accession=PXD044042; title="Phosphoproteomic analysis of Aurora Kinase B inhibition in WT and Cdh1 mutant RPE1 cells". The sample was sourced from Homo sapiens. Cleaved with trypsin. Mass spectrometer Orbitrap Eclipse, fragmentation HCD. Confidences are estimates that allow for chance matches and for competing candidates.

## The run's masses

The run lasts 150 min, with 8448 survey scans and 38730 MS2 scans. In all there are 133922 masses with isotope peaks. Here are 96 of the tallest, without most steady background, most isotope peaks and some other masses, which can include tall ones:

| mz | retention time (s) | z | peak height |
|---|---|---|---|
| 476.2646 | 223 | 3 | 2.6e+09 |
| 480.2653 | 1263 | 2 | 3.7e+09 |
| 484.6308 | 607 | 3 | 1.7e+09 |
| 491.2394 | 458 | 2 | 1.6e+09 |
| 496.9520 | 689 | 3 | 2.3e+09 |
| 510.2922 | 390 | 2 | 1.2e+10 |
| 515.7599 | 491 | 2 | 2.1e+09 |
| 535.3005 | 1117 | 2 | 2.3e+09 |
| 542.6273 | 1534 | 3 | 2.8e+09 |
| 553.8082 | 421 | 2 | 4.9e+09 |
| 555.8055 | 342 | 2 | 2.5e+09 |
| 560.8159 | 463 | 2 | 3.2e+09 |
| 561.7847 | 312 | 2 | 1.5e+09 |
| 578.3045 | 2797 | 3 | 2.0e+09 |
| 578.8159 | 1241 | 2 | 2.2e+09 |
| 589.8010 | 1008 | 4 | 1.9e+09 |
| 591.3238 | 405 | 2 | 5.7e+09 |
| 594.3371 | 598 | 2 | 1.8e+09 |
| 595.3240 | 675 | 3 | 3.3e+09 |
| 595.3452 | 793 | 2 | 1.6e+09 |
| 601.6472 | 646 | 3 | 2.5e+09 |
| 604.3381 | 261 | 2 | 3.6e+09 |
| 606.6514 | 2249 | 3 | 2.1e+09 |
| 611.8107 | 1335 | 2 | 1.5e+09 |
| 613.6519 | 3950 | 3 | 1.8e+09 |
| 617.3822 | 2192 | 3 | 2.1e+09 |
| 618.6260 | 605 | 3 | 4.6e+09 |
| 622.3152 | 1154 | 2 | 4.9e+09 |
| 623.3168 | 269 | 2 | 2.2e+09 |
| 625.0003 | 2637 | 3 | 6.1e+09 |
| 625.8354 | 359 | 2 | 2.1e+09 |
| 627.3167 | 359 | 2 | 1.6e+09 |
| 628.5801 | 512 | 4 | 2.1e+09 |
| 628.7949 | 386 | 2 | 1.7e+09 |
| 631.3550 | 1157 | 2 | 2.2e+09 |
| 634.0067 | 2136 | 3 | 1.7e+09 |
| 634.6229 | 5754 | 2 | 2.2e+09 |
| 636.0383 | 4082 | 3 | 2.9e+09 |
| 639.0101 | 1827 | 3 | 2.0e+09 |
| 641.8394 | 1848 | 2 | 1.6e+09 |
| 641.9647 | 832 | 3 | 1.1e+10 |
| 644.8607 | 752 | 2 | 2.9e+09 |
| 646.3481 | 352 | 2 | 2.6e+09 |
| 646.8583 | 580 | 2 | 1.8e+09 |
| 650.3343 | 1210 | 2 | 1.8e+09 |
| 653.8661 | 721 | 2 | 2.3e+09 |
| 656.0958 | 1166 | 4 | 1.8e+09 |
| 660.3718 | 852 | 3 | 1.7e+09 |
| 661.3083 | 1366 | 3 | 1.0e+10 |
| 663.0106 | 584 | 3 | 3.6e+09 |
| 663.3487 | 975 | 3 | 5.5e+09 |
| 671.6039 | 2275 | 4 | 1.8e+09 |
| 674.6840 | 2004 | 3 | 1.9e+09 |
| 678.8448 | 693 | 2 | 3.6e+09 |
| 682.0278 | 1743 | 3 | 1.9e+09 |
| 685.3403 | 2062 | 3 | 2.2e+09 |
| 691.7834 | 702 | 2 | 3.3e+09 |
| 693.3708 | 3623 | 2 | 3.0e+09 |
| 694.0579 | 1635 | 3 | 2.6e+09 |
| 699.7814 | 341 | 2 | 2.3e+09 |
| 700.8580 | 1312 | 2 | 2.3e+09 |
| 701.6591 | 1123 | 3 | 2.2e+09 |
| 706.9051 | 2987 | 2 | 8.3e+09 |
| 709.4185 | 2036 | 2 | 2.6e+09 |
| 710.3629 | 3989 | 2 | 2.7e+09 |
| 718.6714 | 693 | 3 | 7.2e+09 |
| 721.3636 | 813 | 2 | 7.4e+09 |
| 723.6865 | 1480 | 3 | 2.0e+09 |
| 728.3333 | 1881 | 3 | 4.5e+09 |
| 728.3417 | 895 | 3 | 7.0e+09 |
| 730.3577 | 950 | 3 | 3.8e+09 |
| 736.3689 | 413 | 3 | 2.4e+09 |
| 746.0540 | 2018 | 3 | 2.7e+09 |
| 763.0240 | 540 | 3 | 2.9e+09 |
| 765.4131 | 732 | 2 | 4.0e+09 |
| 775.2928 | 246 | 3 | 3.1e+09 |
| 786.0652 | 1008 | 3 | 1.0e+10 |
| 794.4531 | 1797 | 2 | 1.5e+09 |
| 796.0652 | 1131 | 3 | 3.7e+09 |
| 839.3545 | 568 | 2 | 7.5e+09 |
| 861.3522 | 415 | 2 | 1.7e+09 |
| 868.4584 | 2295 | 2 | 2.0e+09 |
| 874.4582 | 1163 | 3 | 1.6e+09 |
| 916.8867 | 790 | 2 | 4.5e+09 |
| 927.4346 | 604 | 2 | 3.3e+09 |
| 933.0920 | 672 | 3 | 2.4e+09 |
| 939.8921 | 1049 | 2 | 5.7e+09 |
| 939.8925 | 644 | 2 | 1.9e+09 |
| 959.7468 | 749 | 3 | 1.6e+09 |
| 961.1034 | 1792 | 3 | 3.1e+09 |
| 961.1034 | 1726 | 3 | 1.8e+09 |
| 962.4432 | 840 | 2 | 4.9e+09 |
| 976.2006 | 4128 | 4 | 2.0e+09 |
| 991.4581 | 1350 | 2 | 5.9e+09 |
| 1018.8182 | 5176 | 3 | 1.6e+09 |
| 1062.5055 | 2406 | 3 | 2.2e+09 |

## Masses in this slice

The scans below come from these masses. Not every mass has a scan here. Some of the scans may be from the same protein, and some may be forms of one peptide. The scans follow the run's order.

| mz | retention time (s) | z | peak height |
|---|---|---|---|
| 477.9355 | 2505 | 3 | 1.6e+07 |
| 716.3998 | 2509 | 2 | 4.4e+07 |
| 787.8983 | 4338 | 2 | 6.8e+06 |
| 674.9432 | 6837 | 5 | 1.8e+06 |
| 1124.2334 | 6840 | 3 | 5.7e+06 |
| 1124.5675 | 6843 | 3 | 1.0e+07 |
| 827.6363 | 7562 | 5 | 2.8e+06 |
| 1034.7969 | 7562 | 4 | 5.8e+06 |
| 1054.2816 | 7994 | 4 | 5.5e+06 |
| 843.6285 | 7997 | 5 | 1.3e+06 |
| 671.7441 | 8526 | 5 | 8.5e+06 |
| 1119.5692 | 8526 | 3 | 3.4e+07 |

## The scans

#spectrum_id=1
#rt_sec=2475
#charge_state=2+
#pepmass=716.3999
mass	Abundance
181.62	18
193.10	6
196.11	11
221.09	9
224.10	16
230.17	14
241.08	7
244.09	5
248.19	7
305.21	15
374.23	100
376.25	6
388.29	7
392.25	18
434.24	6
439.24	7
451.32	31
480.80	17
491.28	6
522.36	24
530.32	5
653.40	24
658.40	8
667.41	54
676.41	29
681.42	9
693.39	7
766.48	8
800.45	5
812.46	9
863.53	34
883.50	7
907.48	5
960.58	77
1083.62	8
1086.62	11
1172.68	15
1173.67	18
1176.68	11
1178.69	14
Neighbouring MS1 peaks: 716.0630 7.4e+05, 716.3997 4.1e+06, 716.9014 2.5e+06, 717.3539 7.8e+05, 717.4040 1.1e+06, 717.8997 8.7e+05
Candidate: (tmtpro)-S(ph)PPLMAK(tmtpro)
Posterior probability: 99%
Peak labels:
  960.58 y6
  667.41 precursor-H3PO4(2+)
  863.53 y5
  451.32 y1
  653.40 y3
  522.36 y2
  480.80 y6(2+)
  305.21 intact tag
  812.46 b5-H3PO4
  681.42 b4-H3PO4
  766.48 y4
  439.24 internal PPLM
  883.50 b6-H3PO4

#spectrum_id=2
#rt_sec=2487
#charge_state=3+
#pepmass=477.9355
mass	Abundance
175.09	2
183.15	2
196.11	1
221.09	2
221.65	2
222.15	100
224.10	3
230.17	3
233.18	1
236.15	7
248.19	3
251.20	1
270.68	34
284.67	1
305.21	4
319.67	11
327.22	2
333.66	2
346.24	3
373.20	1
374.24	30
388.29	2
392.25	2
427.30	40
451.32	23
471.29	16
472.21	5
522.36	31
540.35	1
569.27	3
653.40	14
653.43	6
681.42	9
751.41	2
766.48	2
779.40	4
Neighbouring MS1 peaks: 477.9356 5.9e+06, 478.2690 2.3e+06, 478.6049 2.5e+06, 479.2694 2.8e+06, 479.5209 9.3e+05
Same neutral mass as scan 1, in a different charge state and at about the same time. Shared peaks include that scan's y1, y2, y3 and y4.
Candidate: (tmtpro)-S(ph)PPLMAK(tmtpro)
Posterior probability: 99%
Peak labels:
  522.36 y2
  451.32 y1
  471.29 b2-H3PO4
  653.40 y3
  681.42 b4-H3PO4
  472.21 b1
  305.21 intact tag
  779.40 b4
  569.27 b2
  766.48 y4
  751.41 a4

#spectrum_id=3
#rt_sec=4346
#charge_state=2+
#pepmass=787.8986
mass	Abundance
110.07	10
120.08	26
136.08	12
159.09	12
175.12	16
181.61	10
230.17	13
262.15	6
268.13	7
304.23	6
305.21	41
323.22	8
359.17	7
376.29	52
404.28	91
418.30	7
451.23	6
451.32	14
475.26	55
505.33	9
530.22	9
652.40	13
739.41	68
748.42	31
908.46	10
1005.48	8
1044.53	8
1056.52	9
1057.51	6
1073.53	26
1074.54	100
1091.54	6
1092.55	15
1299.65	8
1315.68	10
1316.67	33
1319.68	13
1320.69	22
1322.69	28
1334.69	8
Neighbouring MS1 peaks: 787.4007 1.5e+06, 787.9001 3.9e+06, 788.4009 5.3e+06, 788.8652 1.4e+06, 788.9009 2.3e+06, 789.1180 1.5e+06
Candidate: (tmtpro)-VPS(ph)GIFDVNSR
Posterior probability: 90%
Peak labels:
  404.28 b1
  475.26 y4
  376.29 a1
  305.21 intact tag
  1073.53 y10-H3PO4
  120.08 imm. F
  175.12 y1
  359.17 y3-NH3
  262.15 y2

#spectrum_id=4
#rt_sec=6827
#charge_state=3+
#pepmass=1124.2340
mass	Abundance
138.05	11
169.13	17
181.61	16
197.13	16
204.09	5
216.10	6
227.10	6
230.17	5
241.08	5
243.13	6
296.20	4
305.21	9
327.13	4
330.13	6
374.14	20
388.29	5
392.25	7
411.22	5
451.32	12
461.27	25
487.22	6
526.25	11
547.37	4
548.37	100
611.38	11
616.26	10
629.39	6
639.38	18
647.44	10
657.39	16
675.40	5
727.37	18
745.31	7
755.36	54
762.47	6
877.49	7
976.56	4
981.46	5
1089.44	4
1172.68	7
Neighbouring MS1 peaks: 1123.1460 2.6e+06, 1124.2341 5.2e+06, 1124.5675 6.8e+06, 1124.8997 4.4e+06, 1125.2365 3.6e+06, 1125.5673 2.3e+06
Candidate: (tmtpro)-SS(ph)PVPEM(ox)LEESQELLEPVVDDVPK(tmtpro)
Posterior probability: 90%
Peak labels:
  548.37 y2
  755.36 b4
  461.27 b2-H3PO4
  374.14 internal PEM(ox)
  727.37 a4
  169.13 internal PV-CO
  197.13 internal PV
  657.39 b4-H3PO4
  451.32 y1
  526.25 internal PVVDD
  647.44 y3
  616.26 internal PEM(ox)LE
  305.21 intact tag
  1172.68 y8
  745.31 internal PEM(ox)LEE
  392.25 b1
  877.49 y5
  216.10 internal SQ
  762.47 y4
  487.22 internal PEM(ox)L
  243.13 internal LE
  227.10 internal PE
  330.13 internal VDD
  411.22 internal PVVD
  981.46 b6
  296.20 internal PVV
  976.56 y6

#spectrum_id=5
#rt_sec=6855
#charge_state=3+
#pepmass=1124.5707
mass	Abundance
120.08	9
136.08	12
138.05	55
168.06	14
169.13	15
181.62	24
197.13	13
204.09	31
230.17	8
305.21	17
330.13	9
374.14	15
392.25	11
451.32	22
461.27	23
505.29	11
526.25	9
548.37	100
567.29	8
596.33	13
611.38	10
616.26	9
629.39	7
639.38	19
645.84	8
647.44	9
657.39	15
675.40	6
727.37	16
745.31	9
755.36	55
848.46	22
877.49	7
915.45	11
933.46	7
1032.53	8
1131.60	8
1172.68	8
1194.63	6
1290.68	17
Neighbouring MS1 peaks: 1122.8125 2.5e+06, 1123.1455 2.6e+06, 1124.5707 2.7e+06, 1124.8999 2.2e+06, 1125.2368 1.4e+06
Candidate: (tmtpro)-SS(ph)PVPEM(ox)LEESQELLEPVVDDVPK(tmtpro) picked at isotope +1
Posterior probability: 90%
Peak labels:
  548.37 y2
  755.36 b4
  461.27 b2-H3PO4
  451.32 y1
  305.21 intact tag
  727.37 a4
  657.39 b4-H3PO4
  374.14 internal PEM(ox)
  392.25 b1
  526.25 internal PVVDD
  745.31 internal PEM(ox)LEE
  616.26 internal PEM(ox)LE
  330.13 internal VDD
  647.44 y3
  1172.68 y8
  877.49 y5

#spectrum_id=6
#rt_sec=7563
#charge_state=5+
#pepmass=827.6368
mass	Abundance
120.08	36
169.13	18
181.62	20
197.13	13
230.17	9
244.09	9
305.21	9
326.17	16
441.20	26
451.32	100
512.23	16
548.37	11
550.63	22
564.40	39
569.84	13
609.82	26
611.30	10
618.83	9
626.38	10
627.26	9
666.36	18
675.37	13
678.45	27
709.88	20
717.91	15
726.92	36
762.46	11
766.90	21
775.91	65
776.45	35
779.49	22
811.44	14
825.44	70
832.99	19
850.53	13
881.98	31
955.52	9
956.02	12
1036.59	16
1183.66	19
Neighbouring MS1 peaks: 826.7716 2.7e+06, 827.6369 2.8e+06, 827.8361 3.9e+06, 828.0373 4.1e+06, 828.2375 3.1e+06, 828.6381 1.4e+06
Candidate: (tmtpro)-K(tmtpro)SS(ph)TGSISNVLFSTQDPVEDAVFGEATNLK(tmtpro)
Posterior probability: 30%
Other contenders: (tmtpro)-K(tmtpro)S(ph)STGSISNVLFSTQDPVEDAVFGEATNLK(tmtpro) (25%); (tmtpro)-K(tmtpro)SST(ph)GSISNVLFSTQDPVEDAVFGEATNLK(tmtpro) (20%); (tmtpro)-K(tmtpro)SSTGS(ph)ISNVLFSTQDPVEDAVFGEATNLK(tmtpro) (15%)
The fragments leave the site open.
Peak labels for the first candidate:
  451.32 y1
  825.44 b10(2+)
  775.91 b9(2+)
  564.40 y2
  726.92 b9-H3PO4(2+)
  120.08 imm. F
  776.45 b10-H3PO4(2+)
  881.98 b11(2+)
  678.45 y3
  441.20 internal DPVE
  609.82 b6-H2O(2+)
  779.49 y4
  766.90 b9-H2O(2+)
  709.88 b8-H2O(2+)
  832.99 b11-H3PO4(2+)
  1183.66 y8
  666.36 b7-H2O(2+)
  169.13 internal PV-CO
  512.23 internal PVEDA
  1036.59 y7
  326.17 internal PVE
  569.84 b6-H3PO4(2+)
  197.13 internal PV
  675.37 b7(2+)
  850.53 y5
  956.02 b12(2+) M+1
  762.46 y4-NH3
  626.38 b7-H3PO4(2+)
  611.30 internal PVEDAV
  955.52 b12(2+)
  244.09 internal QD
  305.21 intact tag
  618.83 b6(2+)

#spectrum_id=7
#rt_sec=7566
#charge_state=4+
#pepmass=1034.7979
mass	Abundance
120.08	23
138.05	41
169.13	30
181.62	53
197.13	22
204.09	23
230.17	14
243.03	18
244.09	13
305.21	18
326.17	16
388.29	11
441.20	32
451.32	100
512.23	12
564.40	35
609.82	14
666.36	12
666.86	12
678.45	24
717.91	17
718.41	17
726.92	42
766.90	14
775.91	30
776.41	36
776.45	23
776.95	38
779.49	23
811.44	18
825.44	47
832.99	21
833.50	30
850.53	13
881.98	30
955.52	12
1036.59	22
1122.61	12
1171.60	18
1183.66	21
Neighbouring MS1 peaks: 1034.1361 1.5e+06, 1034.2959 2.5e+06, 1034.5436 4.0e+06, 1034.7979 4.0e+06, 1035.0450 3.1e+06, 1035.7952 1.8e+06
Candidate: (tmtpro)-K(tmtpro)SSTGS(ph)ISNVLFSTQDPVEDAVFGEATNLK(tmtpro) picked at isotope +2
Posterior probability: 30%
Other contenders: (tmtpro)-K(tmtpro)SSTGSIS(ph)NVLFSTQDPVEDAVFGEATNLK(tmtpro) picked at isotope +2 (20%); (tmtpro)-K(tmtpro)SS(ph)TGSISNVLFSTQDPVEDAVFGEATNLK(tmtpro) picked at isotope +2 (15%); (tmtpro)-K(tmtpro)S(ph)STGSISNVLFSTQDPVEDAVFGEATNLK(tmtpro) picked at isotope +2 (10%); other (25%)
The fragments leave the site open.
Peak labels for the first candidate:
  451.32 y1
  825.44 b10(2+)
  726.92 b9-H3PO4(2+)
  776.95 b10-H3PO4(2+) M+1
  776.41 b9(2+) M+1
  564.40 y2
  441.20 internal DPVE
  833.50 y5-NH3
  775.91 b9(2+)
  881.98 b11(2+)
  169.13 internal PV-CO
  678.45 y3
  120.08 imm. F
  779.49 y4
  776.45 b10-H3PO4(2+)
  197.13 internal PV
  1036.59 y7
  1183.66 y8
  832.99 b11-H3PO4(2+)
  305.21 intact tag
  326.17 internal PVE
  766.90 b9-H2O(2+)
  609.82 b6-H2O(2+)
  850.53 y5
  244.09 internal QD
  512.23 internal PVEDA
  666.86 b7-H2O(2+) M+1
  955.52 b12(2+)
  666.36 b7-H2O(2+)

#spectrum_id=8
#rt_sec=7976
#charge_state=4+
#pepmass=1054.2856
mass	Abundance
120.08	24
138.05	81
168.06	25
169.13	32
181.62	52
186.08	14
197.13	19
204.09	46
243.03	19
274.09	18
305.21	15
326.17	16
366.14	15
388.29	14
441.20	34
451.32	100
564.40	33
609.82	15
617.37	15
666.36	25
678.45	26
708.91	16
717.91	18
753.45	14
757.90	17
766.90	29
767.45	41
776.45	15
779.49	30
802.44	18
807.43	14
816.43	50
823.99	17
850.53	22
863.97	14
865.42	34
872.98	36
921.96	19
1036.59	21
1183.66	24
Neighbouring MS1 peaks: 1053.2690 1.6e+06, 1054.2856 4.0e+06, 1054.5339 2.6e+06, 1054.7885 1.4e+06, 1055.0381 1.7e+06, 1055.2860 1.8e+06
Candidate: (tmtpro)-K(tmtpro)SS(ph)TGS(ph)ISNVLFSTQDPVEDAVFGEATNLK(tmtpro)
Posterior probability: 20%
Other contenders: (tmtpro)-K(tmtpro)S(ph)STGS(ph)ISNVLFSTQDPVEDAVFGEATNLK(tmtpro) (20%); (tmtpro)-K(tmtpro)S(ph)S(ph)TGSISNVLFSTQDPVEDAVFGEATNLK(tmtpro) (15%); (tmtpro)-K(tmtpro)SST(ph)GS(ph)ISNVLFSTQDPVEDAVFGEATNLK(tmtpro) (10%); other (35%)
The fragments leave the site open.
Peak labels for the first candidate:
  451.32 y1
  816.43 b10-H3PO4(2+)
  872.98 b11-H3PO4(2+)
  865.42 b10(2+)
  441.20 internal DPVE
  564.40 y2
  169.13 internal PV-CO
  779.49 y4
  766.90 b9-H3PO4(2+)
  678.45 y3
  666.36 b7-H3PO4(2+)
  1183.66 y8
  120.08 imm. F
  850.53 y5
  1036.59 y7
  197.13 internal PV
  921.96 b11(2+)
  326.17 internal PVE
  305.21 intact tag
  609.82 b6-H3PO4(2+)

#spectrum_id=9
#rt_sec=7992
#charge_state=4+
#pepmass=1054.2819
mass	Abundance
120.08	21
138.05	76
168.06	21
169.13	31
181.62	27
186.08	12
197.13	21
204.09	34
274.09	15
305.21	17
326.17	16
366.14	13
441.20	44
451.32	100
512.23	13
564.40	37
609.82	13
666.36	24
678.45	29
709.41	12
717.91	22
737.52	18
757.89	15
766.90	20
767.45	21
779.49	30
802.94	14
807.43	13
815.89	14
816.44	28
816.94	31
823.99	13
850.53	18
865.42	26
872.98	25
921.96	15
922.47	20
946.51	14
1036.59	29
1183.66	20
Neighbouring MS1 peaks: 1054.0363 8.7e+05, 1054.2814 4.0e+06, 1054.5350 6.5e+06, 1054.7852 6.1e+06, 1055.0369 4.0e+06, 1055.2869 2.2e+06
Candidate: (tmtpro)-K(tmtpro)SS(ph)TGS(ph)ISNVLFSTQDPVEDAVFGEATNLK(tmtpro)
Posterior probability: 25%
Other contenders: (tmtpro)-K(tmtpro)S(ph)STGS(ph)ISNVLFSTQDPVEDAVFGEATNLK(tmtpro) (15%); (tmtpro)-K(tmtpro)S(ph)S(ph)TGSISNVLFSTQDPVEDAVFGEATNLK(tmtpro) (15%); (tmtpro)-K(tmtpro)SST(ph)GS(ph)ISNVLFSTQDPVEDAVFGEATNLK(tmtpro) (10%); other (35%)
The fragments leave the site open.
Peak labels for the first candidate:
  451.32 y1
  441.20 internal DPVE
  564.40 y2
  816.94 b10-H3PO4(2+) M+1
  169.13 internal PV-CO
  779.49 y4
  1036.59 y7
  678.45 y3
  816.44 b10-H3PO4(2+)
  865.42 b10(2+)
  872.98 b11-H3PO4(2+)
  666.36 b7-H3PO4(2+)
  120.08 imm. F
  197.13 internal PV
  1183.66 y8
  922.47 b11(2+) M+1
  766.90 b9-H3PO4(2+)
  850.53 y5
  737.52 b1
  305.21 intact tag
  326.17 internal PVE
  921.96 b11(2+)
  815.89 b9(2+)
  946.51 b12-H3PO4(2+)
  609.82 b6-H3PO4(2+)
  512.23 internal PVEDA

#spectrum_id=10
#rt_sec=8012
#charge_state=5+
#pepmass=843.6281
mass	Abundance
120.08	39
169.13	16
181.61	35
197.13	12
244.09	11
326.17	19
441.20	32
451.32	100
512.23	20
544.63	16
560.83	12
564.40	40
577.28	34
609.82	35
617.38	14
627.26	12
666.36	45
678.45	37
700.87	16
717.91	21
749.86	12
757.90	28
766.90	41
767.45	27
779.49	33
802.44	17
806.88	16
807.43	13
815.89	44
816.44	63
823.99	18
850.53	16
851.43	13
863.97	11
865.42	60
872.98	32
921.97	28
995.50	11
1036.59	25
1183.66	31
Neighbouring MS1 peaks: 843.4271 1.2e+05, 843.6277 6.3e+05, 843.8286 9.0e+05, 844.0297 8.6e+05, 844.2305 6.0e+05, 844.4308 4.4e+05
Candidate: (tmtpro)-K(tmtpro)SS(ph)TGS(ph)ISNVLFSTQDPVEDAVFGEATNLK(tmtpro)
Posterior probability: 20%
Other contenders: (tmtpro)-K(tmtpro)S(ph)STGS(ph)ISNVLFSTQDPVEDAVFGEATNLK(tmtpro) (20%); (tmtpro)-K(tmtpro)S(ph)S(ph)TGSISNVLFSTQDPVEDAVFGEATNLK(tmtpro) (15%); (tmtpro)-K(tmtpro)SST(ph)GS(ph)ISNVLFSTQDPVEDAVFGEATNLK(tmtpro) (10%); other (35%)
The fragments leave the site open.
Peak labels for the first candidate:
  451.32 y1
  816.44 b10-H3PO4(2+)
  865.42 b10(2+)
  666.36 b7-H3PO4(2+)
  815.89 b9(2+)
  766.90 b9-H3PO4(2+)
  564.40 y2
  120.08 imm. F
  678.45 y3
  609.82 b6-H3PO4(2+)
  779.49 y4
  441.20 internal DPVE
  872.98 b11-H3PO4(2+)
  1183.66 y8
  921.97 b11(2+)
  1036.59 y7
  512.23 internal PVEDA
  326.17 internal PVE
  850.53 y5
  806.88 b9-H2O(2+)
  169.13 internal PV-CO
  749.86 b8-H2O(2+)
  197.13 internal PV
  995.50 b12(2+)
  244.09 internal QD

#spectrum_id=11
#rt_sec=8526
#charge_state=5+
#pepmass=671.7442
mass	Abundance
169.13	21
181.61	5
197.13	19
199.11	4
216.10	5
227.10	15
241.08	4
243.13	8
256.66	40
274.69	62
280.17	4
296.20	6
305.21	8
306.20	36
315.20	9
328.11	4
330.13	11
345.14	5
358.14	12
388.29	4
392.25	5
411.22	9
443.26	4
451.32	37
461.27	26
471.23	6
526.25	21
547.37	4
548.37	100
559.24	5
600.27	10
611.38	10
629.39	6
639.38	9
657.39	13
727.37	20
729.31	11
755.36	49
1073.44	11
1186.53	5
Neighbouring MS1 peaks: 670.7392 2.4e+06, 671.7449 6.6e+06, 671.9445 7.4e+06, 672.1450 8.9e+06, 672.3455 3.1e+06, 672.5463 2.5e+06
Against scan 4, the neutral mass is about 16.00 Da lighter. Shared peaks include that scan's b1, b4, y1 and y2.
Candidate: (tmtpro)-SS(ph)PVPEMLEESQELLEPVVDDVPK(tmtpro)
Posterior probability: 60%
Other contenders: other (40%)
Peak labels:
  548.37 y2
  274.69 y2(2+)
  755.36 b4
  451.32 y1
  461.27 b2-H3PO4
  169.13 internal PV-CO
  526.25 internal PVVDD
  727.37 a4
  197.13 internal PV
  227.10 internal PE
  657.39 b4-H3PO4
  358.14 internal PEM
  729.31 internal PEMLEE
  330.13 internal VDD
  600.27 internal PEMLE
  411.22 internal PVVD
  243.13 internal LE
  305.21 intact tag
  471.23 internal PEML
  296.20 internal PVV
  345.14 internal ESQ
  559.24 b2
  216.10 internal SQ
  392.25 b1
  199.11 internal PE-CO

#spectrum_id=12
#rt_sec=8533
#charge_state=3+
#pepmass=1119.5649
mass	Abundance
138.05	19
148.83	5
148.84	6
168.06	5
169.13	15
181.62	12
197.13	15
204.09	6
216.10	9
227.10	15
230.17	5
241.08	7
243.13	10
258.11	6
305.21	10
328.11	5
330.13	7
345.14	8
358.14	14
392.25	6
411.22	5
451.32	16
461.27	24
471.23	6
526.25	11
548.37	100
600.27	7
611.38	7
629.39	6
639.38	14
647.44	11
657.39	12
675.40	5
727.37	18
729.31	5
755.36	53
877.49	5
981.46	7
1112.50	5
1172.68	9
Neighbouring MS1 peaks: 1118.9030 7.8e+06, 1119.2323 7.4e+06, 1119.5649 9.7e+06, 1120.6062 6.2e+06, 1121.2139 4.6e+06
Candidate: (tmtpro)-SS(ph)PVPEMLEESQ(deam)ELLEPVVDDVPK(tmtpro) picked at isotope +1
Posterior probability: 70%
Other contenders: (tmtpro)-SS(ph)PVPEMLEESQELLEPVVDDVPK(tmtpro) picked at isotope +2 (20%)
The extra dalton could be deamidation or an isotope peak.
Peak labels for the first candidate:
  548.37 y2
  755.36 b4
  461.27 b2-H3PO4
  727.37 a4
  451.32 y1
  197.13 internal PV
  169.13 internal PV-CO
  227.10 internal PE
  358.14 internal PEM
  657.39 b4-H3PO4
  526.25 internal PVVDD
  647.44 y3
  243.13 internal LE
  305.21 intact tag
  1172.68 y8
  330.13 internal VDD
  600.27 internal PEMLE
  981.46 b6
  392.25 b1
  471.23 internal PEML
  411.22 internal PVVD
  877.49 y5
  729.31 internal PEMLEE
  1112.50 b7

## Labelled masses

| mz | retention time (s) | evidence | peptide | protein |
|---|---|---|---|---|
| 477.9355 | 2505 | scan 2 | (tmtpro)-S(ph)PPLMAK(tmtpro) | DENND4C |
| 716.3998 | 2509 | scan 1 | (tmtpro)-S(ph)PPLMAK(tmtpro) | DENND4C |
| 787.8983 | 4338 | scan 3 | (tmtpro)-VPS(ph)GIFDVNSR | DENND4C |
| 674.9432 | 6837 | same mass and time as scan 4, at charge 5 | (tmtpro)-SS(ph)PVPEM(ox)LEESQELLEPVVDDVPK(tmtpro) | DENND4C |
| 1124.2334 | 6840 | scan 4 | (tmtpro)-SS(ph)PVPEM(ox)LEESQELLEPVVDDVPK(tmtpro) | DENND4C |
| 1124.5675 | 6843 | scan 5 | (tmtpro)-SS(ph)PVPEM(ox)LEESQELLEPVVDDVPK(tmtpro) picked at isotope +1 | DENND4C |
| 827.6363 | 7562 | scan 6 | (tmtpro)-K(tmtpro)SS(ph)TGSISNVLFSTQDPVEDAVFGEATNLK(tmtpro) (site uncertain) | DENND4C |
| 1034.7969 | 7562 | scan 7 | (tmtpro)-K(tmtpro)SSTGS(ph)ISNVLFSTQDPVEDAVFGEATNLK(tmtpro) picked at isotope +2 (only a guess) | DENND4C, if the peptide is right |
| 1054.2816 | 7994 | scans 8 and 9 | (tmtpro)-K(tmtpro)SS(ph)TGS(ph)ISNVLFSTQDPVEDAVFGEATNLK(tmtpro) (only a guess) | DENND4C, if the peptide is right |
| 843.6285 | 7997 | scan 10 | (tmtpro)-K(tmtpro)SS(ph)TGS(ph)ISNVLFSTQDPVEDAVFGEATNLK(tmtpro) (only a guess) | DENND4C, if the peptide is right |
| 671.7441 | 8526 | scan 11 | (tmtpro)-SS(ph)PVPEMLEESQELLEPVVDDVPK(tmtpro) (uncertain) | DENND4C, if the peptide is right |
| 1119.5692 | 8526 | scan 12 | (tmtpro)-SS(ph)PVPEMLEESQ(deam)ELLEPVVDDVPK(tmtpro) picked at isotope +1 (uncertain) | DENND4C |

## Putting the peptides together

- Scans 1, 2, 3, 4, 5, 6 and 12: 4 peptides of DENN domain-containing protein 4C (DENND4C, Q5VZ89). These scans cover residues 741-747, 987-1027 and 1125-1148 of its 1909 residues. Scans 7, 8, 9, 10 and 11 may belong here too.